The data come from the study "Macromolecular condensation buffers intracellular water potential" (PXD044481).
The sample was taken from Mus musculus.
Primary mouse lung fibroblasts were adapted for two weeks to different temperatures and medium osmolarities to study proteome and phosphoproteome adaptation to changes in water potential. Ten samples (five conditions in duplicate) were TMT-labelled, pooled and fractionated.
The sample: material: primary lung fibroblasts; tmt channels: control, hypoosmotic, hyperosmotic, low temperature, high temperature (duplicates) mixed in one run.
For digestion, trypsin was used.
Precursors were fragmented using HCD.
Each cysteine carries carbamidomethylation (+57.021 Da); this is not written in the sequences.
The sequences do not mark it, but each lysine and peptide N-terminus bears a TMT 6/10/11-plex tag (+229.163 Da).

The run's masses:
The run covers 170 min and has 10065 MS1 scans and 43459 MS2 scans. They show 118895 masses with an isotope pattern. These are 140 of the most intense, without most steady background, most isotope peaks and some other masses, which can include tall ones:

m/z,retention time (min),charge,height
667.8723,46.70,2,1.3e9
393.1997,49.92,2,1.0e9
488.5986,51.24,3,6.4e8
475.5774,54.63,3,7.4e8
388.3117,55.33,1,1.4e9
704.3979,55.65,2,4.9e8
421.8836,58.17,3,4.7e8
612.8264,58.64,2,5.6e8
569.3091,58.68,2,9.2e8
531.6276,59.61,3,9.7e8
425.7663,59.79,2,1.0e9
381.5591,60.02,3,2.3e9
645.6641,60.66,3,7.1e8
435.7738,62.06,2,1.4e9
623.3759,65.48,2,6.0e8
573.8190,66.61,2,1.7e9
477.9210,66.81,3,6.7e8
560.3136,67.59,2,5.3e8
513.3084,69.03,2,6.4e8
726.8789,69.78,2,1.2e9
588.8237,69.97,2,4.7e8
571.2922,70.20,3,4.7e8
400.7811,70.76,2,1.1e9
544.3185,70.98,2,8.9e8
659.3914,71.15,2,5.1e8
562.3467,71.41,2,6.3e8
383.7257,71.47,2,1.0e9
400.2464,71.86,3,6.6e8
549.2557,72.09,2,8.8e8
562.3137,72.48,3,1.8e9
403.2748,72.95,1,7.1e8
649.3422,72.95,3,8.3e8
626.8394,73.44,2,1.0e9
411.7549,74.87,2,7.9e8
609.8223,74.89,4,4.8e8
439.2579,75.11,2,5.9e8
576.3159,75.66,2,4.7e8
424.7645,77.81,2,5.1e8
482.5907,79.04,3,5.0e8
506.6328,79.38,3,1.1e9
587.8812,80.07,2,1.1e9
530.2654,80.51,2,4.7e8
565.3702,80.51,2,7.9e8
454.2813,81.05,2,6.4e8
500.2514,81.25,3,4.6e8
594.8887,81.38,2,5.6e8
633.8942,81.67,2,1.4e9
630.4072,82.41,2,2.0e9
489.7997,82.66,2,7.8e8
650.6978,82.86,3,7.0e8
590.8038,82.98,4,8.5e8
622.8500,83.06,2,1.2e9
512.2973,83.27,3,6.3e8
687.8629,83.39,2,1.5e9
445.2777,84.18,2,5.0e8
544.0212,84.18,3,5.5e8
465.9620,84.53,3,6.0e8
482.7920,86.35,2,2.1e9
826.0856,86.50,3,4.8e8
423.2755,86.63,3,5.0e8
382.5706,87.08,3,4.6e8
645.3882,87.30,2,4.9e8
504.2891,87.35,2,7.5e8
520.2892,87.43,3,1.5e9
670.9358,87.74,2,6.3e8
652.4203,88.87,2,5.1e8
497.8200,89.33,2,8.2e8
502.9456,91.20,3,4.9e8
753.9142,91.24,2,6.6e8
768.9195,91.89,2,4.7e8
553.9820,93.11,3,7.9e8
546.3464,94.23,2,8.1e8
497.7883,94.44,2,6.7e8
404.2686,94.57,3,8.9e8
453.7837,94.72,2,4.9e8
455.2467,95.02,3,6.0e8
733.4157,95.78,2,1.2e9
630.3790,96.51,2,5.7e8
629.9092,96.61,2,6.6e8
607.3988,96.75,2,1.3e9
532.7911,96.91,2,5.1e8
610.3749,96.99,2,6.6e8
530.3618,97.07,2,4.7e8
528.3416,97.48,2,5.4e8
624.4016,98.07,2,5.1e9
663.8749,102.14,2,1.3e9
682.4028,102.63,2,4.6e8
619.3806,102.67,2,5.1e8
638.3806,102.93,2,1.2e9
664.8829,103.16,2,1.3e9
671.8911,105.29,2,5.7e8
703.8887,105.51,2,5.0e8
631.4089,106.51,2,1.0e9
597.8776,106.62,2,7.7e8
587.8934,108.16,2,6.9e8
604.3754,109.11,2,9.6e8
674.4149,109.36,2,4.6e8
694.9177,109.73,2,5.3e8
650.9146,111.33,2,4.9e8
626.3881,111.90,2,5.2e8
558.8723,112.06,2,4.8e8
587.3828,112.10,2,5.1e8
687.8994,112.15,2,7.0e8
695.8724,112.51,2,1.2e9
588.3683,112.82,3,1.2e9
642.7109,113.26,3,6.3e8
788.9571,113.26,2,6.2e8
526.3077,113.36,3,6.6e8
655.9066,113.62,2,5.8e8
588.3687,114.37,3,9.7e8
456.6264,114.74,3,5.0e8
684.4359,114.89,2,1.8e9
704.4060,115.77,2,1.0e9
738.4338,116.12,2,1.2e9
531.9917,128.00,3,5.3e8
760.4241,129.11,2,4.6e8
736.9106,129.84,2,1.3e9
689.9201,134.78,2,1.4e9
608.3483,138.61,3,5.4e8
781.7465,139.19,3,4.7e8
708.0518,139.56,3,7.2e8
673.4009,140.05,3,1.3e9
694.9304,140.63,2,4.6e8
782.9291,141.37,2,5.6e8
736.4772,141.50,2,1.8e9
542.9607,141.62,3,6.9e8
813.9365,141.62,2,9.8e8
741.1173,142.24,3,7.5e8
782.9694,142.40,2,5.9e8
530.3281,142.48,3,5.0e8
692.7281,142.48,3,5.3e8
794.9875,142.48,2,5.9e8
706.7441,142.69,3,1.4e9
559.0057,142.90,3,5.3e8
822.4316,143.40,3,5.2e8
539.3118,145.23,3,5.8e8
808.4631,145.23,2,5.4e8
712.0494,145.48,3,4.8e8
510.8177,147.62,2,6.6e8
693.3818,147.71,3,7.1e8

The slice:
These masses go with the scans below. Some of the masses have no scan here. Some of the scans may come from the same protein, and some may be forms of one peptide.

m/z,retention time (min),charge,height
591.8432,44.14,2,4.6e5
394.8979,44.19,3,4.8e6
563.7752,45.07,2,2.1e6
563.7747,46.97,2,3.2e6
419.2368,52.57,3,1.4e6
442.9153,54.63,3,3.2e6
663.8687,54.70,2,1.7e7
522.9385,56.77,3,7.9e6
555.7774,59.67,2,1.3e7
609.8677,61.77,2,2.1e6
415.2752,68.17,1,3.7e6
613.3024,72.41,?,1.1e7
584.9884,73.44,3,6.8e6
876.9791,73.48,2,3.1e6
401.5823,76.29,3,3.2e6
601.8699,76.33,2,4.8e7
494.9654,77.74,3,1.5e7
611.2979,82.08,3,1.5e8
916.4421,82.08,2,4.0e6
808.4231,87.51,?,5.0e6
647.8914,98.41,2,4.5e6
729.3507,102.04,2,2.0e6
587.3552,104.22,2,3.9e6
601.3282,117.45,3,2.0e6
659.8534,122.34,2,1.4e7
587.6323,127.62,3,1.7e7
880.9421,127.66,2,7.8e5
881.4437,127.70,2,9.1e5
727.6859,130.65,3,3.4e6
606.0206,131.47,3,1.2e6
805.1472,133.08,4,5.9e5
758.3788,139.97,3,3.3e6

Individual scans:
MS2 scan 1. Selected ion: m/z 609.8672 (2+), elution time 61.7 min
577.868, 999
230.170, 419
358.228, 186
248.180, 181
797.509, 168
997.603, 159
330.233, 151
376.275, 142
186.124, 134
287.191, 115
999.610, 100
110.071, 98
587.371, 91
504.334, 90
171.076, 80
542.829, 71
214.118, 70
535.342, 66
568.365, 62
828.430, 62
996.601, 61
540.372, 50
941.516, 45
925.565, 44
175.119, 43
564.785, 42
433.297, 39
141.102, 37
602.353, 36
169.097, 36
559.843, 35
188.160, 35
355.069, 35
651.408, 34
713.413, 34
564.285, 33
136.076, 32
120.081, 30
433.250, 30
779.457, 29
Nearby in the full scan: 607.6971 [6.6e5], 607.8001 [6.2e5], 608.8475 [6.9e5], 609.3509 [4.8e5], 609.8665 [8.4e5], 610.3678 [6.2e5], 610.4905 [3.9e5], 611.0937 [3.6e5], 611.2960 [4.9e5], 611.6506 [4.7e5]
Fragment matches: 230.170 [tag ion], 287.191 [b1], 330.233 [a2], 358.228 [b2], 376.275 [y1], 504.334 [y2], 540.372 [a4], 568.365 [b4], 577.868 [prec-CH4SO++], 587.371 [y3-CH4SO], 779.457 [b6-CH4SO], 797.509 [y5-CH4SO]
Candidates:
- GAPLM[Oxidation]QK 98%

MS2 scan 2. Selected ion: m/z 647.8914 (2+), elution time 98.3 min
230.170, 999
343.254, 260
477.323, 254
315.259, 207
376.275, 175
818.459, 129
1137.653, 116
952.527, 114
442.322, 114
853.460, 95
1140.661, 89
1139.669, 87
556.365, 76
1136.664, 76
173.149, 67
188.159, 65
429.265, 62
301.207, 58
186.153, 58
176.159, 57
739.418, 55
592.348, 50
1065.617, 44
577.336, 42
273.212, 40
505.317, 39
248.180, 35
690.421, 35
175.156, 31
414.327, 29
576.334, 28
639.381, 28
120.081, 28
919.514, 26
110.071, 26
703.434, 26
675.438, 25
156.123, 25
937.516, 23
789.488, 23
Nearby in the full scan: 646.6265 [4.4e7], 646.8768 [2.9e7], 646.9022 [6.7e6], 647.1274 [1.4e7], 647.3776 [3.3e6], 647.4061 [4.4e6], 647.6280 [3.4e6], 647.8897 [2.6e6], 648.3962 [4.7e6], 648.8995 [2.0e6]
Fragment matches: 120.081 [immonium F], 230.170 [tag ion], 315.259 [a1], 343.254 [b1], 376.275 [y1], 414.327 [a2], 442.322 [b2], 477.323 [y2], 556.365 [b3], 592.348 [y3], 639.381 [prec-NH3++], 675.438 [a4], 703.434 [b4], 739.418 [y4], 818.459 [b5], 853.460 [y5], 919.514 [b6], 952.527 [y6]
Candidates:
- IVNFDTK 99%

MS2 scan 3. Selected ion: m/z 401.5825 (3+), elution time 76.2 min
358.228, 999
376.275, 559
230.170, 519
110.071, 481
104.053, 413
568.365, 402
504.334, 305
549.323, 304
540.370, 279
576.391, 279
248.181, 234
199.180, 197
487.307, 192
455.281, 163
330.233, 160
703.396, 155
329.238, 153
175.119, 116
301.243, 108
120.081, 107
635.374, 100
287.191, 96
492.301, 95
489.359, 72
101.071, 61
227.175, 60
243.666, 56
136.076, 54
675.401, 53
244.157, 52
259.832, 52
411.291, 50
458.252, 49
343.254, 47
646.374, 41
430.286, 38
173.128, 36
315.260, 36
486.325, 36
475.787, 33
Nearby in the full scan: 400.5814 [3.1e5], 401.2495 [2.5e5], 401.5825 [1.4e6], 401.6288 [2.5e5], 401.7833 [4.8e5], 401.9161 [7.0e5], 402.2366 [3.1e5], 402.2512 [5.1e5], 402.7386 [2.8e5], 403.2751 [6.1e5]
Relative to scan 1, the neutral mass is about 15.99 Da lighter. Shared peaks include scan 1's b1, b2, b4, y1 and y2.
Fragment matches: 101.071 [immonium Q], 104.053 [immonium M], 230.170 [tag ion], 244.157 [y2-NH3++], 287.191 [b1], 330.233 [a2], 358.228 [b2], 376.275 [y1], 455.281 [b3], 486.325 [y2-H2O], 487.307 [y2-NH3], 504.334 [y2], 540.370 [a4], 568.365 [b4], 635.374 [y3]
Candidates:
- GAPLMQK 99%

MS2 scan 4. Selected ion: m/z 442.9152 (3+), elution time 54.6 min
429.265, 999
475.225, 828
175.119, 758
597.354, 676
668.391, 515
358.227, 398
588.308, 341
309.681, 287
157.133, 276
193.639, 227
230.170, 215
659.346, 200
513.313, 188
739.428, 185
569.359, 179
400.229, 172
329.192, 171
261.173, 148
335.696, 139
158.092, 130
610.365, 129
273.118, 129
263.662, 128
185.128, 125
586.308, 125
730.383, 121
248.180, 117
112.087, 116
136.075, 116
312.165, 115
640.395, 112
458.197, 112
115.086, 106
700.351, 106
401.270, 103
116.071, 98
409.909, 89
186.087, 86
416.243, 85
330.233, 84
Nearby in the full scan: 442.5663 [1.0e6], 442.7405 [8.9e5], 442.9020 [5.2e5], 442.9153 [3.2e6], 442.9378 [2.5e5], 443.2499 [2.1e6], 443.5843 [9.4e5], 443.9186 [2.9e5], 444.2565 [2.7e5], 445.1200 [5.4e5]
Fragment matches: 112.087 [immonium R-NH3], 157.133 [AL-CO internal], 158.092 [y1-NH3], 175.119 [y1], 185.128 [AL internal], 186.087 [GQ internal], 230.170 [tag ion], 273.118 [y2-NH3], 330.233 [a1], 358.227 [b1], 401.270 [a2], 429.265 [b2], 458.197 [y4-NH3], 475.225 [y4], 569.359 [a4], 588.308 [y5], 597.354 [b4], 640.395 [a5], 659.346 [y6], 668.391 [b5], 730.383 [y7], 739.428 [b6]
Candidates:
- QAPAAALGQDR 99%

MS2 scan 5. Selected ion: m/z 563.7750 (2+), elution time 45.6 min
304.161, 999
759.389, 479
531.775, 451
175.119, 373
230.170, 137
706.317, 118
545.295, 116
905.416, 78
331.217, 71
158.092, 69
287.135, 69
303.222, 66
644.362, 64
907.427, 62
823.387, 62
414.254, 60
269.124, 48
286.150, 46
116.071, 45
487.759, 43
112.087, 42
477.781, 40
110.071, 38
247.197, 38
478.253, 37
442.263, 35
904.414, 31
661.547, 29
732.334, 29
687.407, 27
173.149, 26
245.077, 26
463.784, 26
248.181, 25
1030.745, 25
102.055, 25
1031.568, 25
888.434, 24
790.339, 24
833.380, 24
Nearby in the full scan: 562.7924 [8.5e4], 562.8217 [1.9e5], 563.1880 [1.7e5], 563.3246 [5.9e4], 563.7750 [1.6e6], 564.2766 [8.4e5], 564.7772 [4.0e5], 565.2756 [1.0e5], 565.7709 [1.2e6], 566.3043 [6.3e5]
Fragment matches: 102.055 [immonium E], 112.087 [immonium R-NH3], 158.092 [y1-NH3], 175.119 [y1], 230.170 [tag ion], 245.077 [DE internal], 286.150 [y2-H2O], 287.135 [y2-NH3], 303.222 [a1], 304.161 [y2], 331.217 [b1], 414.254 [b2-CH4SO], 478.253 [b2], 531.775 [prec-CH4SO++], 545.295 [b3-CH4SO], 644.362 [b4-CH4SO], 732.334 [y6-CH4SO], 759.389 [b5-CH4SO], 823.387 [b5], 888.434 [b6-CH4SO]
Candidates:
- TM[Oxidation]MVDER 90%
- TMM[Oxidation]VDER 5%
The peaks do not settle the modification site.

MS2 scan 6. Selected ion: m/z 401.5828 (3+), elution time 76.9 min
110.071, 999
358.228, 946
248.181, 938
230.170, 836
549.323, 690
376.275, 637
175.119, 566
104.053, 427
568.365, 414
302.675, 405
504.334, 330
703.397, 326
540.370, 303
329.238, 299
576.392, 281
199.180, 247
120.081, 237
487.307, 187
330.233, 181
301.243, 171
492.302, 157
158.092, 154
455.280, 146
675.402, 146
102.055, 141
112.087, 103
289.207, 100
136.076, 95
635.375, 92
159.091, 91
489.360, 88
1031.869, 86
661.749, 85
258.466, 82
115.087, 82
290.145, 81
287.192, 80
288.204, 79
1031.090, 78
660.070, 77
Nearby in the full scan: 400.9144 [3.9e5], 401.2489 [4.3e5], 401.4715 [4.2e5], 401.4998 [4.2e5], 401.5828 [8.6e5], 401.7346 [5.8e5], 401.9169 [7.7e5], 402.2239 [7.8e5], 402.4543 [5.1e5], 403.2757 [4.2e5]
Same precursor as scan 3. Shared peaks include that scan's b1, b2, b3, b4, y1, y2 and y3.
Fragment matches: 104.053 [immonium M], 230.170 [tag ion], 287.192 [b1], 330.233 [a2], 358.228 [b2], 376.275 [y1], 455.280 [b3], 487.307 [y2-NH3], 504.334 [y2], 540.370 [a4], 568.365 [b4], 635.375 [y3]
Candidates:
- GAPLMQK 99%

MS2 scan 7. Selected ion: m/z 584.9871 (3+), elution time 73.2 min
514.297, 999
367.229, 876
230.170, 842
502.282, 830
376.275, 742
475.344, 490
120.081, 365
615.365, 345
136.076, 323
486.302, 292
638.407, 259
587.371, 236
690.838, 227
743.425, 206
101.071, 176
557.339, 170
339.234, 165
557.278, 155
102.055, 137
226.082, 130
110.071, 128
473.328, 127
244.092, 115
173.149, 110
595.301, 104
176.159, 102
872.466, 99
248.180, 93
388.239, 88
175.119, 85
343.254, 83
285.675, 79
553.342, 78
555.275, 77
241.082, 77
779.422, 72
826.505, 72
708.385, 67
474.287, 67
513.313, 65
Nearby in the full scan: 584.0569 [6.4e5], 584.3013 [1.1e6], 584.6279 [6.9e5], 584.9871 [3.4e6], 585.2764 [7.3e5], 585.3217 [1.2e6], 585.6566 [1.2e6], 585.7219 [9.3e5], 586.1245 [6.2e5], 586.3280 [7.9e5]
Fragment matches: 101.071 [immonium Q], 102.055 [immonium E], 136.076 [immonium Y], 230.170 [tag ion], 376.275 [y1], 388.239 [b2], 474.287 [a3], 475.344 [y2], 502.282 [b3], 587.371 [a4], 615.365 [b4], 638.407 [y3], 743.425 [b5], 872.466 [b6]
Candidates:
- GTNIQENEYVK 99%

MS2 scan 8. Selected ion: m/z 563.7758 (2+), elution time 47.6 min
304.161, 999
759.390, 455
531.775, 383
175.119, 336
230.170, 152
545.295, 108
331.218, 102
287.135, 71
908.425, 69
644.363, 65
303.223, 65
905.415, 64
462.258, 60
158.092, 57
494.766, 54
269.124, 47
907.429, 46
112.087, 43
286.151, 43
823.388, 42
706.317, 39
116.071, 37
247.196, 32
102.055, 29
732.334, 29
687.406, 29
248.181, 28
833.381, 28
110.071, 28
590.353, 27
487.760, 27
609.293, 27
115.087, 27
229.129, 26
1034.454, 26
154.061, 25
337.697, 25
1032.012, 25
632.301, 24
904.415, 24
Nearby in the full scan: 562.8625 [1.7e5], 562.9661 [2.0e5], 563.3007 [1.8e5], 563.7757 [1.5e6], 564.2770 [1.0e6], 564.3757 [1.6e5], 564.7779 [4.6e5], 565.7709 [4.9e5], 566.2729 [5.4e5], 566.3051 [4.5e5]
Same precursor as scan 5, but 2 min later. A modification may sit on another residue here, which would move the fragments between the two sites. The peaks in common include scan 5's b1, b5, y1 and y2.
Fragment matches: 102.055 [immonium E], 112.087 [immonium R-NH3], 158.092 [y1-NH3], 175.119 [y1], 230.170 [tag ion], 286.151 [y2-H2O], 287.135 [y2-NH3], 303.223 [a1], 304.161 [y2], 331.218 [b1], 462.258 [b2], 531.775 [prec-CH4SO++], 545.295 [b3-CH4SO], 609.293 [b3], 644.363 [b4-CH4SO], 732.334 [y6-CH4SO], 759.390 [b5-CH4SO], 823.388 [b5]
Candidates:
- TMM[Oxidation]VDER 95%

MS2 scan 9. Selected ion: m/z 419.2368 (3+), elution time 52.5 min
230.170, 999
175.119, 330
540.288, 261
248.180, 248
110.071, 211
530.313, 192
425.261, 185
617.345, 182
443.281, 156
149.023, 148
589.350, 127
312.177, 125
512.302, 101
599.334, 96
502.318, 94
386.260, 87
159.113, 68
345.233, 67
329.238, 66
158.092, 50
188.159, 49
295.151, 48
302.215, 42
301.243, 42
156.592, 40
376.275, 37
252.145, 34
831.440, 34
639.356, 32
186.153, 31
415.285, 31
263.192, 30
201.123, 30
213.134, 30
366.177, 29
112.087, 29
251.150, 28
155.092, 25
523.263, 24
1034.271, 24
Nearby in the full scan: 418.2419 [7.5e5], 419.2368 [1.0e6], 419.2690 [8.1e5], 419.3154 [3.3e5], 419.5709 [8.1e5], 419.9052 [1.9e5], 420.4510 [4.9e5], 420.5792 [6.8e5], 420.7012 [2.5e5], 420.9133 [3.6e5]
Fragment matches: 110.071 [immonium H], 112.087 [immonium R-NH3], 156.592 [y2++], 158.092 [y1-NH3], 175.119 [y1], 213.134 [y3++], 230.170 [tag ion], 251.150 [LH internal], 295.151 [y2-NH3], 301.243 [a1], 312.177 [y2], 329.238 [b1], 366.177 [DLH internal], 386.260 [b2], 415.285 [a3], 425.261 [y3], 443.281 [b3], 502.318 [a4], 512.302 [b4-H2O], 523.263 [y4-NH3], 530.313 [b4], 540.288 [y4], 589.350 [a5], 599.334 [b5-H2O], 617.345 [b5], 639.356 [y5], 831.440 [b7]
Candidates:
- VGGSSVDLHR 99%

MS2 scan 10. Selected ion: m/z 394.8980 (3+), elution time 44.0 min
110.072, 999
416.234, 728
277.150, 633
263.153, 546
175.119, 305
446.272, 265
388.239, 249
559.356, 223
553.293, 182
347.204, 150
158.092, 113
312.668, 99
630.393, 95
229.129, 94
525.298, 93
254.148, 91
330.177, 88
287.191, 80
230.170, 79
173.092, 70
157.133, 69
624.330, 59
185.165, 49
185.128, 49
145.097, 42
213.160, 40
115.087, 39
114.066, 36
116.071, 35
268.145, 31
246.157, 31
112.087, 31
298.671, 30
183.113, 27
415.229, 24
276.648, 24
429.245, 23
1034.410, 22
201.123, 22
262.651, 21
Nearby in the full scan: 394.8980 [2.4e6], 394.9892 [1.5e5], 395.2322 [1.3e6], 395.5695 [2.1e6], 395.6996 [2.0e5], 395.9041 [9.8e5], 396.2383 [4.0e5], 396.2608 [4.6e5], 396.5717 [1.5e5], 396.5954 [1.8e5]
Fragment matches: 110.072 [immonium H], 112.087 [immonium R-NH3], 145.097 [TA-CO internal], 157.133 [AL-CO internal], 158.092 [y1-NH3], 173.092 [TA internal], 175.119 [y1], 183.113 [VT-H2O internal], 185.128 [AL internal], 185.165 [LV-CO internal], 201.123 [VT internal], 213.160 [LV internal], 229.129 [y2-NH3], 230.170 [tag ion], 246.157 [y2], 268.145 [b3-H2O++], 277.150 [b3++], 287.191 [b1], 312.668 [b4++], 330.177 [y3-NH3], 347.204 [y3], 388.239 [a2], 416.234 [b2], 429.245 [y4-NH3], 446.272 [y4], 525.298 [a3], 553.293 [b3], 559.356 [y5], 624.330 [b4], 630.393 [y6]
Candidates:
- GEHALVTAR 99%

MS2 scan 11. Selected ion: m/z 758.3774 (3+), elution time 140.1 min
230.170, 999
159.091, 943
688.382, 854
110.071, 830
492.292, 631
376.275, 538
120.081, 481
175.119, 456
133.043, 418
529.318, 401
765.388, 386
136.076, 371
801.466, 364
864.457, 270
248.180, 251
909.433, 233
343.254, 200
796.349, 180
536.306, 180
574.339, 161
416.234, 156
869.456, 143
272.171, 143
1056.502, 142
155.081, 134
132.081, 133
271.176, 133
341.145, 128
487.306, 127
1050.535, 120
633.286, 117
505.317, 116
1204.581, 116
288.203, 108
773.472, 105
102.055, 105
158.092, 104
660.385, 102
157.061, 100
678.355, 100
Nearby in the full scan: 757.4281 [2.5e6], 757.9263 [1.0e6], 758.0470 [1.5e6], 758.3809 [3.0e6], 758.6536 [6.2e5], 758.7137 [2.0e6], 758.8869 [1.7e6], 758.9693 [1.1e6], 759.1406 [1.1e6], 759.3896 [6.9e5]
Fragment matches: 120.081 [immonium F], 133.043 [immonium C(cam)], 158.092 [y1-NH3], 159.091 [immonium W], 175.119 [y1], 230.170 [tag ion], 271.176 [y2-NH3], 288.203 [y2], 343.254 [b1], 487.306 [b3], 492.292 [y4], 574.339 [b4], 660.385 [a5], 678.355 [y6], 688.382 [b5], 765.388 [y7], 773.472 [a6], 801.466 [b6], 864.457 [y8], 1050.535 [y9], 1204.581 [b10-H2O]
Candidates:
- LSGSNLCSSSWVSADGFLR at M+1 99%

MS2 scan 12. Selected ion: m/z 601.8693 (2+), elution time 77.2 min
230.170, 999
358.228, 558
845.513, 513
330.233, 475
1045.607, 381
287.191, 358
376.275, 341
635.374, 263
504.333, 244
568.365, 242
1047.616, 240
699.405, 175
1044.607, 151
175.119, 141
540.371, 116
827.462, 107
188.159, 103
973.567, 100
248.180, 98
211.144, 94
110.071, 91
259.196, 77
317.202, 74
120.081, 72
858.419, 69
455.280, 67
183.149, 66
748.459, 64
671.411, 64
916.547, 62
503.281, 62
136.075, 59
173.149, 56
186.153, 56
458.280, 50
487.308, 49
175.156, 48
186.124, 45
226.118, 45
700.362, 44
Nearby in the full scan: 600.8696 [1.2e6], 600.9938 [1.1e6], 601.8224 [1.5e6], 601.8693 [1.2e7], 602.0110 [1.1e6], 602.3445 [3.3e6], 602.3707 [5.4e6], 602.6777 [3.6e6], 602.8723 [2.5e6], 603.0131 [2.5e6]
Same neutral mass as scan 3, in a different charge state. Recurring here: scan 3's b1, b2, b3, b4, y1, y2 and y3.
Fragment matches: 183.149 [PL-CO internal], 211.144 [PL internal], 230.170 [tag ion], 259.196 [a1], 287.191 [b1], 330.233 [a2], 358.228 [b2], 376.275 [y1], 455.280 [b3], 487.308 [y2-NH3], 504.333 [y2], 540.371 [a4], 568.365 [b4], 635.374 [y3], 671.411 [a5], 699.405 [b5], 748.459 [y4], 827.462 [b6], 845.513 [y5], 916.547 [y6]
Candidates:
- GAPLMQK 99%

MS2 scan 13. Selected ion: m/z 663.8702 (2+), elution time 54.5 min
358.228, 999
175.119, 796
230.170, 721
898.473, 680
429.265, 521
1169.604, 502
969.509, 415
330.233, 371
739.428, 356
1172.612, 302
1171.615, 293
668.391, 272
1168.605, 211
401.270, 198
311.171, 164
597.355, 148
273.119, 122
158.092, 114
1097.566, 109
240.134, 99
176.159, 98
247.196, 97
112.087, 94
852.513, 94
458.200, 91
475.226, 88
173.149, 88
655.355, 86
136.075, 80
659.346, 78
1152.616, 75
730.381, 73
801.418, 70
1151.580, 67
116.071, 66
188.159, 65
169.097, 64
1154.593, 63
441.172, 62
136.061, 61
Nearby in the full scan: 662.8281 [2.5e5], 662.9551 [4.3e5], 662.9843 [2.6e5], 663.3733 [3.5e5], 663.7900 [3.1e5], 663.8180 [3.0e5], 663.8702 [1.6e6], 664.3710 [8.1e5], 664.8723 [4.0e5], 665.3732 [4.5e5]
The same neutral mass as scan 4, at another charge and at about the same time. Recurring here: scan 4's b2, b4, b5, b6, y1, y4, y6 and y7.
Fragment matches: 112.087 [immonium R-NH3], 158.092 [y1-NH3], 169.097 [AP internal], 175.119 [y1], 230.170 [tag ion], 240.134 [APA internal], 273.119 [y2-NH3], 311.171 [APAA internal], 330.233 [a1], 358.228 [b1], 401.270 [a2], 429.265 [b2], 458.200 [y4-NH3], 475.226 [y4], 597.355 [b4], 655.355 [prec-NH3++], 659.346 [y6], 668.391 [b5], 730.381 [y7], 739.428 [b6], 801.418 [y8], 852.513 [b7], 898.473 [y9], 969.509 [y10], 1152.616 [b10]
Candidates:
- QAPAAALGQDR 99%

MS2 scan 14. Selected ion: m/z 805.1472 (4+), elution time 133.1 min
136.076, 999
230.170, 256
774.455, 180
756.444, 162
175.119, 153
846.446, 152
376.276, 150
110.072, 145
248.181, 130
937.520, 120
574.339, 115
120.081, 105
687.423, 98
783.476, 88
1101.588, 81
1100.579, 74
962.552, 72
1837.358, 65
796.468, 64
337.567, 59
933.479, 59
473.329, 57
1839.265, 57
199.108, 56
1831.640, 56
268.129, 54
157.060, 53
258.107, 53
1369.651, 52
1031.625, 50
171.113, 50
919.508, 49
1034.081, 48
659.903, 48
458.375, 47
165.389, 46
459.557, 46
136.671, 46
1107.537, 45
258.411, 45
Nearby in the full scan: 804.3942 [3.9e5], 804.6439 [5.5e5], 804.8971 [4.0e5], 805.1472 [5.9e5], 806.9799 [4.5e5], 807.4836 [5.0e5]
Fragment matches: 136.076 [immonium Y], 171.113 [LG internal], 175.119 [y1], 199.108 [PT internal], 230.170 [tag ion], 574.339 [b4], 687.423 [b5], 756.444 [b6-H2O], 774.455 [b6], 846.446 [y7], 919.508 [b7-H2O], 933.479 [y8], 937.520 [b7], 1100.579 [b8], 1101.588 [b8 iso1], 1107.537 [y10]
Candidates:
- SSLGLSYYPTSSTSSVSSSSSSPSSWLTR at M+3 90%

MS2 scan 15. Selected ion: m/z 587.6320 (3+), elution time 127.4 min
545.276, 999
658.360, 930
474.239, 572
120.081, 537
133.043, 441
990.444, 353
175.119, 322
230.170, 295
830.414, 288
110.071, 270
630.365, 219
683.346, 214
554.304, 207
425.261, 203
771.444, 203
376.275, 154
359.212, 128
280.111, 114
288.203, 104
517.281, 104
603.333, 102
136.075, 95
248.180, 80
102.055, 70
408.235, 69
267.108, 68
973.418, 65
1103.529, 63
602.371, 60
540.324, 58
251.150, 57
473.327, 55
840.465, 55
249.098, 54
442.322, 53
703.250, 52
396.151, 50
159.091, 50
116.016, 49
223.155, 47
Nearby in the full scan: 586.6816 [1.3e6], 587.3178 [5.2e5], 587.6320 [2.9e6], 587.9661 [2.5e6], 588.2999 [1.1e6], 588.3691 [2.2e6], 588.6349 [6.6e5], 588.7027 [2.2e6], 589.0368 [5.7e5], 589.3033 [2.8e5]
Fragment matches: 102.055 [immonium E], 110.071 [immonium H], 120.081 [immonium F], 133.043 [immonium C(cam)], 175.119 [y1], 223.155 [HI-CO internal], 230.170 [tag ion], 249.098 [EH-H2O internal], 251.150 [HI internal], 267.108 [EH internal], 288.203 [y2], 359.212 [b1], 396.151 [EEH internal], 408.235 [y3-NH3], 425.261 [y3], 474.239 [b2], 517.281 [a3], 545.276 [b3], 554.304 [y4], 630.365 [a4], 658.360 [b4], 683.346 [y5], 771.444 [b5], 830.414 [y6], 973.418 [y7-NH3], 990.444 [y7], 1103.529 [y8]
Candidates:
- EDALICFEEHIR 99%

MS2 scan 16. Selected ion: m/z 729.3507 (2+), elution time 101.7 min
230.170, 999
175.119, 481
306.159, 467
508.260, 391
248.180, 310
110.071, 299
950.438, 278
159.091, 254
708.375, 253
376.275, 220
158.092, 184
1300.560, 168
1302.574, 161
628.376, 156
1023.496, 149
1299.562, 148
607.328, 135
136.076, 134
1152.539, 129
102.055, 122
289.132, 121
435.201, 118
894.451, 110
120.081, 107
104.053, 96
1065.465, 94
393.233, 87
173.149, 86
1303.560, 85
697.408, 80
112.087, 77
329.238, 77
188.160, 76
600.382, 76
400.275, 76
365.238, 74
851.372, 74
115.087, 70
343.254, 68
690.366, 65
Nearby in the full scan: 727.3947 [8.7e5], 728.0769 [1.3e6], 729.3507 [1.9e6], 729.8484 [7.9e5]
Fragment matches: 102.055 [immonium E], 104.053 [immonium M], 112.087 [immonium R-NH3], 136.076 [immonium Y], 158.092 [y1-NH3], 159.091 [immonium W], 175.119 [y1], 230.170 [tag ion], 289.132 [y2-NH3], 306.159 [y2], 365.238 [a1], 393.233 [b1], 435.201 [y3], 508.260 [b2], 607.328 [b3], 690.366 [b4-H2O], 708.375 [b4], 851.372 [y6], 894.451 [b5], 950.438 [y7], 1023.496 [b6], 1065.465 [y8], 1152.539 [b7]
Candidates:
- YDVTWEEMR 99%

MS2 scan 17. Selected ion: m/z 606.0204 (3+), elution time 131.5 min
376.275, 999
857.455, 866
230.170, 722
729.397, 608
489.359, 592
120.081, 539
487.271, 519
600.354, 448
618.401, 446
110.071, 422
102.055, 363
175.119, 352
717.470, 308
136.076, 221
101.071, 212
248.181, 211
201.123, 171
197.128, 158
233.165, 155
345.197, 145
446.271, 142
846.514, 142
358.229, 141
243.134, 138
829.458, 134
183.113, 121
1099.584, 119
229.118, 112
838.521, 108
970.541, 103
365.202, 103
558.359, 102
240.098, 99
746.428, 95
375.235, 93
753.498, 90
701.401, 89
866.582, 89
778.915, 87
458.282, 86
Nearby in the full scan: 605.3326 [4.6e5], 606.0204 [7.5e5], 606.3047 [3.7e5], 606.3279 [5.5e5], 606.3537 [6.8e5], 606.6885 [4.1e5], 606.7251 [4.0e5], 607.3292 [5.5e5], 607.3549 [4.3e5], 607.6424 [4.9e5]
Fragment matches: 101.071 [immonium Q], 102.055 [immonium E], 201.123 [EV-CO internal], 229.118 [EV internal], 230.170 [tag ion], 243.134 [EL internal], 358.229 [b1], 376.275 [y1], 487.271 [b2], 489.359 [y2], 600.354 [b3], 618.401 [y3], 701.401 [a4], 717.470 [y4], 729.397 [b4], 829.458 [a5], 846.514 [y5], 857.455 [b5], 970.541 [b6], 1099.584 [b7]
Candidates:
- QELEQIEVELK 99%

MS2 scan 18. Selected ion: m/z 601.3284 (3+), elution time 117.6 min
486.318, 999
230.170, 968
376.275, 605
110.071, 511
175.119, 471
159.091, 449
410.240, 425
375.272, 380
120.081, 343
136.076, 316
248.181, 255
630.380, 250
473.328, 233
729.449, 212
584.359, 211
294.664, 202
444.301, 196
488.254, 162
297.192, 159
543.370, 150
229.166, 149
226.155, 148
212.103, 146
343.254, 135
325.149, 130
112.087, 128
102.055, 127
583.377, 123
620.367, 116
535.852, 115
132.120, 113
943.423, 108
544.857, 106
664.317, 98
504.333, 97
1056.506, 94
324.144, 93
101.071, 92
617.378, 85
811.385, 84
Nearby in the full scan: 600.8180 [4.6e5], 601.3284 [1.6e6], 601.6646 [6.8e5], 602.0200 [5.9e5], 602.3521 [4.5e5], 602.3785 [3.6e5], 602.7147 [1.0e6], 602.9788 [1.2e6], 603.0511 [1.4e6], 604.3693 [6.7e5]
Fragment matches: 101.071 [immonium Q], 102.055 [immonium E], 112.087 [immonium R-NH3], 159.091 [immonium W], 175.119 [y1], 230.170 [tag ion], 294.664 [y4++], 343.254 [b1], 444.301 [b2], 630.380 [b3], 729.449 [b4], 943.423 [y7-NH3], 1056.506 [y8-NH3]
Candidates:
- LTWVLEQDRQER 90%

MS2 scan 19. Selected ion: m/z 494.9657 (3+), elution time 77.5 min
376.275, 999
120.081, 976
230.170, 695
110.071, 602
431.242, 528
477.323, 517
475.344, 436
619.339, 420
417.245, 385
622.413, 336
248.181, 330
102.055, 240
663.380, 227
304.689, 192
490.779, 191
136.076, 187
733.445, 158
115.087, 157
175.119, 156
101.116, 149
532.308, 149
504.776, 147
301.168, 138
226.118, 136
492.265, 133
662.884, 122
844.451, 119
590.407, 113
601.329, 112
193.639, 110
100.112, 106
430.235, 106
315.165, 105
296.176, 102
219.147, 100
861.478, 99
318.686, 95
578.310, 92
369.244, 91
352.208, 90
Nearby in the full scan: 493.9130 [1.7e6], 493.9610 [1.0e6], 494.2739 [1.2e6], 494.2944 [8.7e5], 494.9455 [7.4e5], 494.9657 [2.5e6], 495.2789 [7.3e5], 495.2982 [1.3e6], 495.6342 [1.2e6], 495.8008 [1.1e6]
Fragment matches: 120.081 [immonium F], 136.076 [immonium Y], 193.639 [b1++], 226.118 [PQ internal], 230.170 [tag ion], 318.686 [b3++], 376.275 [y1], 431.242 [b5++], 475.344 [y2], 504.776 [b6++], 532.308 [b2-NH3], 619.339 [b3-NH3], 622.413 [y3], 733.445 [y4-NH3], 844.451 [b5-NH3], 861.478 [b5]
Candidates:
- RYSPQFVK 99%

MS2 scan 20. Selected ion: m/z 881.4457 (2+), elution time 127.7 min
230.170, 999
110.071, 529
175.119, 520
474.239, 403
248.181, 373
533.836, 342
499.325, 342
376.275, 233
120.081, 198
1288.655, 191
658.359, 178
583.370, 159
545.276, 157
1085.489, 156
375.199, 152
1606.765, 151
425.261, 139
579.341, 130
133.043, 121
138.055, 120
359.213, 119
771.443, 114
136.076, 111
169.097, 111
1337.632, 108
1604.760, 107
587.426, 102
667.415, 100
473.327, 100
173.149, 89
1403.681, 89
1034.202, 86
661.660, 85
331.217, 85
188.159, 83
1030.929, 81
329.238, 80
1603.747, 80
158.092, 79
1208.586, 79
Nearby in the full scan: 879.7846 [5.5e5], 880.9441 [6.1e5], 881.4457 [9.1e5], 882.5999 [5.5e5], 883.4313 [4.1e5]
Fragment matches: 110.071 [immonium H], 120.081 [immonium F], 133.043 [immonium C(cam)], 158.092 [y1-NH3], 175.119 [y1], 230.170 [tag ion], 331.217 [a1], 359.213 [b1], 425.261 [y3], 474.239 [b2], 545.276 [b3], 658.359 [b4], 771.443 [b5]
Candidates:
- EDALICFEEHIR at M+1 99%

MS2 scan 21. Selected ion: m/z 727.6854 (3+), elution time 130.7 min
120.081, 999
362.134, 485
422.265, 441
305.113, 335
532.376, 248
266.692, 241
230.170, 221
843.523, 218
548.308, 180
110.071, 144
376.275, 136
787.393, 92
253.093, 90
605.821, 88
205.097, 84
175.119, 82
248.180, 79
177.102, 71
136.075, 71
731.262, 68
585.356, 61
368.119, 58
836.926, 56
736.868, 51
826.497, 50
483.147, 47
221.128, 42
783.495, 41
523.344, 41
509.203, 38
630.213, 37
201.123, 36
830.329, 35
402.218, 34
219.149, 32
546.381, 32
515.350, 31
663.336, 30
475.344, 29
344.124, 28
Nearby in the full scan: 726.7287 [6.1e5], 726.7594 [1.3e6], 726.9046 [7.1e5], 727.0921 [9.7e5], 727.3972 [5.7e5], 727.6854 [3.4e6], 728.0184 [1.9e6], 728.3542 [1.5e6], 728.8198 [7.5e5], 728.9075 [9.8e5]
Fragment matches: none
Candidates: no reliable match

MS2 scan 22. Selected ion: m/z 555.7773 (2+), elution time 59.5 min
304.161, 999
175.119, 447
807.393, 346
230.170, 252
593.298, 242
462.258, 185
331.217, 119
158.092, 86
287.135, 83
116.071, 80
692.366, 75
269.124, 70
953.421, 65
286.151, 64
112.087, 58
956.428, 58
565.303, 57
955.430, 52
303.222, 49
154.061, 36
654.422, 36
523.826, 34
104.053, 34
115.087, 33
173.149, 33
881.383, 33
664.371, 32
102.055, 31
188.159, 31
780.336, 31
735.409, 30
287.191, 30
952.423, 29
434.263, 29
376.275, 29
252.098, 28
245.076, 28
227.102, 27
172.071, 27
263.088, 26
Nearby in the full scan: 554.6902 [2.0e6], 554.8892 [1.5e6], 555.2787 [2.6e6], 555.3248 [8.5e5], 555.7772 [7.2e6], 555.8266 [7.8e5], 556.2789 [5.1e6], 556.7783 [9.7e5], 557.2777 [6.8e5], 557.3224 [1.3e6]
Relative to scan 5, this peptide measures about 16.00 Da lighter. Recurring here: that scan's b1, y1 and y2. Moved by the same mass: that scan's b2 to 462.258, b5 to 807.393.
Fragment matches: 102.055 [immonium E], 104.053 [immonium M], 112.087 [immonium R-NH3], 158.092 [y1-NH3], 175.119 [y1], 230.170 [tag ion], 245.076 [DE internal], 263.088 [MM internal], 286.151 [y2-H2O], 287.135 [y2-NH3], 303.222 [a1], 304.161 [y2], 331.217 [b1], 434.263 [a2], 462.258 [b2], 565.303 [a3], 593.298 [b3], 664.371 [a4], 692.366 [b4], 780.336 [y6], 807.393 [b5]
Candidates:
- TMMVDER 99%

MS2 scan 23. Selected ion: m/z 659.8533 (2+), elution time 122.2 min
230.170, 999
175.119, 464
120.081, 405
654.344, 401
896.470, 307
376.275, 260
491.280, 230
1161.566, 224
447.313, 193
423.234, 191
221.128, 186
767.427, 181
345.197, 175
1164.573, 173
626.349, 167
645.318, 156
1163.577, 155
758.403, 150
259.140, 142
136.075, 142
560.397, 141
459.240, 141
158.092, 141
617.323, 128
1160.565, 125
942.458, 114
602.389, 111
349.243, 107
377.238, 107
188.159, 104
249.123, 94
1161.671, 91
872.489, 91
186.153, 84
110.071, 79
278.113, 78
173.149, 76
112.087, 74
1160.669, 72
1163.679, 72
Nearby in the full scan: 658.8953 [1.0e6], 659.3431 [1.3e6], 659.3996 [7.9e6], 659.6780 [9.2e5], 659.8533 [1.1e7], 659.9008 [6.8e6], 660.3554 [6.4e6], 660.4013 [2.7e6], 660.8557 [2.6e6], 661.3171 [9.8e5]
Fragment matches: 112.087 [immonium R-NH3], 120.081 [immonium F], 136.075 [immonium Y], 158.092 [y1-NH3], 175.119 [y1], 221.128 [FT-CO internal], 230.170 [tag ion], 249.123 [FT internal], 259.140 [y2-NH3], 278.113 [NY internal], 349.243 [a1], 377.238 [b1], 423.234 [y3], 491.280 [b2], 626.349 [a3], 654.344 [b3], 767.427 [b4], 896.470 [b5], 942.458 [y7]
Candidates:
- FNYIEFTR 99%

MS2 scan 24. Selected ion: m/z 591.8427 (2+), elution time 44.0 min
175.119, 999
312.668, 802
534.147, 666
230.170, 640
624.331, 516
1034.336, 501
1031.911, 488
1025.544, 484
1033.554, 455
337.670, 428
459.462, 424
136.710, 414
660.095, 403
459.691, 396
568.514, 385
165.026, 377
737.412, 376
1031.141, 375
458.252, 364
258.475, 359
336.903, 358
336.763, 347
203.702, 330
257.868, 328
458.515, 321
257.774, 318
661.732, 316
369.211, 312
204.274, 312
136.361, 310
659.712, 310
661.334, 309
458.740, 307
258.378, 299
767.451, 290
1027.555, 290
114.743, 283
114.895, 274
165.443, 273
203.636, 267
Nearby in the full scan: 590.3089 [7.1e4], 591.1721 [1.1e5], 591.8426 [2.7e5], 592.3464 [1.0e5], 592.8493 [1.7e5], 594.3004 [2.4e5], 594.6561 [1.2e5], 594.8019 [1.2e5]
Same neutral mass as scan 10, at another charge and at about the same time. The peaks in common include scan 10's b4, b4++ and y1.
Fragment matches: 175.119 [y1], 230.170 [tag ion], 312.668 [b4++], 369.211 [b5++], 624.331 [b4], 737.412 [b5], 767.451 [y7]
Candidates:
- GEHALVTAR 90%

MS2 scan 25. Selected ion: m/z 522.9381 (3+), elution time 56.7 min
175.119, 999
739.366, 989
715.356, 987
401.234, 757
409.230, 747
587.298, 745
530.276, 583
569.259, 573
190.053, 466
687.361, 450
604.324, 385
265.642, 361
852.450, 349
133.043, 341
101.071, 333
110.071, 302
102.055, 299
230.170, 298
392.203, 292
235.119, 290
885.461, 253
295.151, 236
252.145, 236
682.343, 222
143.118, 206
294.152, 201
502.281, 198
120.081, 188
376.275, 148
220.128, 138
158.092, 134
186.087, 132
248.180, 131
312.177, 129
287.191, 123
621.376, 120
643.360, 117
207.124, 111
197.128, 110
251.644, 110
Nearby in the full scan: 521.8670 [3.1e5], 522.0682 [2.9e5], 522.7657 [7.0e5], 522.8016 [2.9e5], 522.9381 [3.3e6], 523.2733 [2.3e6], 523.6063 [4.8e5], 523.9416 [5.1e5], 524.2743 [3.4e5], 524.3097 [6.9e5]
Fragment matches: 101.071 [immonium Q], 102.055 [immonium E], 110.071 [immonium H], 133.043 [immonium C(cam)], 158.092 [y1-NH3], 175.119 [y1], 186.087 [GQ internal], 207.124 [PH-CO internal], 230.170 [tag ion], 235.119 [PH internal], 287.191 [b1], 295.151 [y2-NH3], 312.177 [y2], 392.203 [y3-NH3], 401.234 [b2], 409.230 [y3], 502.281 [a3], 530.276 [b3], 569.259 [y4], 587.298 [b4], 682.343 [y5], 687.361 [a5], 715.356 [b5], 739.366 [y6], 852.450 [y7], 885.461 [b7]
Candidates:
- GNEGQLGICPHR 99%

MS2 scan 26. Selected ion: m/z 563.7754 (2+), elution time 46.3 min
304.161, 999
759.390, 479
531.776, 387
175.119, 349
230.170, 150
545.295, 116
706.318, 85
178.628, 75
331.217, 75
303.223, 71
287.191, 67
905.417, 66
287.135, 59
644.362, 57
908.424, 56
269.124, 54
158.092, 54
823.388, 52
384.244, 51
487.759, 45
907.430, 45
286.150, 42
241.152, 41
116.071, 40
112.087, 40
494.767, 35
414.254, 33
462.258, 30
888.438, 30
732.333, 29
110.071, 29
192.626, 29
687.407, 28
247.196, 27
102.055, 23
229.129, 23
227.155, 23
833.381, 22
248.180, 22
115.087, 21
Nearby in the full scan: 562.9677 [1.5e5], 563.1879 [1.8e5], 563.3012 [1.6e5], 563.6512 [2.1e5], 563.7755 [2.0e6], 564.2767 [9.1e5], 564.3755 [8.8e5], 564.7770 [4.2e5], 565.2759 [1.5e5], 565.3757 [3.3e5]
Same precursor as scan 5. A modification may sit on another residue here, which would move the fragments between the two sites. Recurring here: that scan's b1, b5, y1 and y2.
Fragment matches: 102.055 [immonium E], 112.087 [immonium R-NH3], 158.092 [y1-NH3], 175.119 [y1], 230.170 [tag ion], 286.150 [y2-H2O], 287.135 [y2-NH3], 303.223 [a1], 304.161 [y2], 331.217 [b1], 462.258 [b2], 531.776 [prec-CH4SO++], 545.295 [b3-CH4SO], 644.362 [b4-CH4SO], 732.333 [y6-CH4SO], 759.390 [b5-CH4SO], 823.388 [b5], 888.438 [b6-CH4SO]
Candidates:
- TMM[Oxidation]VDER 90%

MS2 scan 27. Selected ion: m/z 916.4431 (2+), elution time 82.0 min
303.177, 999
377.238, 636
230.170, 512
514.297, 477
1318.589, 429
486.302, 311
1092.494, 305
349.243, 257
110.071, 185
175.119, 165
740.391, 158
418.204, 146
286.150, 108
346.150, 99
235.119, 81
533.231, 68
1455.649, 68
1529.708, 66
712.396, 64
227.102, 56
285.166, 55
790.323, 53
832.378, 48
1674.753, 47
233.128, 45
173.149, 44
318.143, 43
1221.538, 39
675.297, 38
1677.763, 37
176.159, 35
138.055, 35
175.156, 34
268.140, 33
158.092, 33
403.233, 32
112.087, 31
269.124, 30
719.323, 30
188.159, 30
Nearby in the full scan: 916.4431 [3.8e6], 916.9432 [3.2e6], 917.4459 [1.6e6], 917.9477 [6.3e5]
Fragment matches: 110.071 [immonium H], 112.087 [immonium R-NH3], 158.092 [y1-NH3], 175.119 [y1], 227.102 [PE internal], 230.170 [tag ion], 235.119 [HP internal], 285.166 [y2-H2O], 286.150 [y2-NH3], 303.177 [y2], 318.143 [PYG internal], 349.243 [a1], 377.238 [b1], 418.204 [y3], 486.302 [a2], 514.297 [b2], 533.231 [y4], 675.297 [PYGLED internal], 712.396 [a4], 719.323 [y12-H2O++], 740.391 [b4], 832.378 [y7], 1092.494 [y9], 1221.538 [y10], 1318.589 [y11], 1455.649 [y12], 1529.708 [b11]
Candidates:
- FHPEPYGLEDDQR 99%

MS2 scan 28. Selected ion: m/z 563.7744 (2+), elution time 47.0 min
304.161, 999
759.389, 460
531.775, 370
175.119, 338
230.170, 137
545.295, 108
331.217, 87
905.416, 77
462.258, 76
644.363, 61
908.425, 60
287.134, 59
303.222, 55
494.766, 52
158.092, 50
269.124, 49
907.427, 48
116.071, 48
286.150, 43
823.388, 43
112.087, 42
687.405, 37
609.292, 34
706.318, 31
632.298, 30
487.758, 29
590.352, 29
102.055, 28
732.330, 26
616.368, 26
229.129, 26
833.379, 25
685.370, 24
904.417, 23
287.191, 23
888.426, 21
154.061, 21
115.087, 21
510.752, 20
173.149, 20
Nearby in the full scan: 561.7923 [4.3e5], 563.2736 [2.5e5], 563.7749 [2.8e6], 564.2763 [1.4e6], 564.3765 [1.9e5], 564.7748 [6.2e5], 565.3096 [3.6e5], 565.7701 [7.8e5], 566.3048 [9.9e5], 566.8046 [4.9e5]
Same precursor as scan 5. A modification may sit on another residue here, which would move the fragments between the two sites. The peaks in common include scan 5's b1, b5, y1 and y2.
Fragment matches: 102.055 [immonium E], 112.087 [immonium R-NH3], 158.092 [y1-NH3], 175.119 [y1], 230.170 [tag ion], 286.150 [y2-H2O], 287.134 [y2-NH3], 303.222 [a1], 304.161 [y2], 331.217 [b1], 462.258 [b2], 531.775 [prec-CH4SO++], 545.295 [b3-CH4SO], 609.292 [b3], 644.363 [b4-CH4SO], 732.330 [y6-CH4SO], 759.389 [b5-CH4SO], 823.388 [b5], 888.426 [b6-CH4SO]
Candidates:
- TMM[Oxidation]VDER 95%

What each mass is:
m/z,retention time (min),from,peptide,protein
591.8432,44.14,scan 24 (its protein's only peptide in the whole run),GEHALVTAR,Fmn1 (rests on one peptide)
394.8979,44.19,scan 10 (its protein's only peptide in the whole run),GEHALVTAR,Fmn1 (rests on one peptide)
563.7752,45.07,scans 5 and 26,TMM[Oxidation]VDER,Raph1
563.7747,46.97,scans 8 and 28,TMM[Oxidation]VDER,Raph1
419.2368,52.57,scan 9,VGGSSVDLHR,Ctnnd1
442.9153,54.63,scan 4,QAPAAALGQDR,Emd
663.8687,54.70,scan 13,QAPAAALGQDR,Emd
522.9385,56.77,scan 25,GNEGQLGICPHR,Ssc5d
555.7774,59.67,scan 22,TMMVDER,Raph1
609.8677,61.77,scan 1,GAPLM[Oxidation]QK,Ctnnd1
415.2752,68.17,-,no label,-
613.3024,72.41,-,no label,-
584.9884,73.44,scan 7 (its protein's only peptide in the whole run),GTNIQENEYVK,Pelo (rests on one peptide)
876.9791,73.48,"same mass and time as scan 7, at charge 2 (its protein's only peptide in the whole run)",GTNIQENEYVK,Pelo (rests on one peptide)
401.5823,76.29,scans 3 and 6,GAPLMQK,Ctnnd1
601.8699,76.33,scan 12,GAPLMQK,Ctnnd1
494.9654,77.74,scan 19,RYSPQFVK,Glt8d1
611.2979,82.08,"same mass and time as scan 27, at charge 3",FHPEPYGLEDDQR,Ctnnd1
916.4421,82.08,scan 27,FHPEPYGLEDDQR,Ctnnd1
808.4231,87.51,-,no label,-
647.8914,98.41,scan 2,IVNFDTK,Glt8d1
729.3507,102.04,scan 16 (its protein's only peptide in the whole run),YDVTWEEMR,Emc2 (rests on one peptide)
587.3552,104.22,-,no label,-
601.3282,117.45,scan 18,LTWVLEQDRQER,Ssc5d
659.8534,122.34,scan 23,FNYIEFTR,Myl12a
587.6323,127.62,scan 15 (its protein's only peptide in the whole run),EDALICFEEHIR,Prpf40a (or a close relative) (rests on one peptide)
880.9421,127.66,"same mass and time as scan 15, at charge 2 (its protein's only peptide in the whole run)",EDALICFEEHIR,Prpf40a (or a close relative) (rests on one peptide)
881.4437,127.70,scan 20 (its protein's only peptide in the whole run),EDALICFEEHIR at M+1,Prpf40a (or a close relative) (rests on one peptide)
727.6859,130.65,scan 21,no label,-
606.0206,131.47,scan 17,QELEQIEVELK,Ccdc88a
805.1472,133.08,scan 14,SSLGLSYYPTSSTSSVSSSSSSPSSWLTR at M+3,Emd
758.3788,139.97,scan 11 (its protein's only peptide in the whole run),LSGSNLCSSSWVSADGFLR at M+1,Prpf40a (rests on one peptide)

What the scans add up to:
- Scans 1, 3, 6, 9, 12 and 27: 3 peptides of Catenin delta-1 (Ctnnd1, P30999). These scans cover residues 265-287 and 931-937 of its 938 residues.
- Scans 2 and 19: 2 peptides of Glycosyltransferase 8 domain-containing protein 1 (Glt8d1, Q6NSU3). These scans cover residues 125-131 and 315-322 of its 371 residues.
- Scans 4, 13 and 14: 2 peptides of Emerin (Emd, O08579). These scans cover residues 176-204 and 212-222 of its 259 residues.
- Scans 11, 15 and 20: 2 peptides of Pre-mRNA-processing factor 40 homolog A (Prpf40a, Q9R1C7). These scans cover residues 33-51 and 571-582 of its 953 residues. 1 of the peptides could also come from a close relative.
- Scans 18 and 25: 2 peptides of Soluble scavenger receptor cysteine-rich domain-containing protein SSC5D (Ssc5d, Q8BV57). These scans cover residues 91-102 and 1305-1316 of its 1371 residues.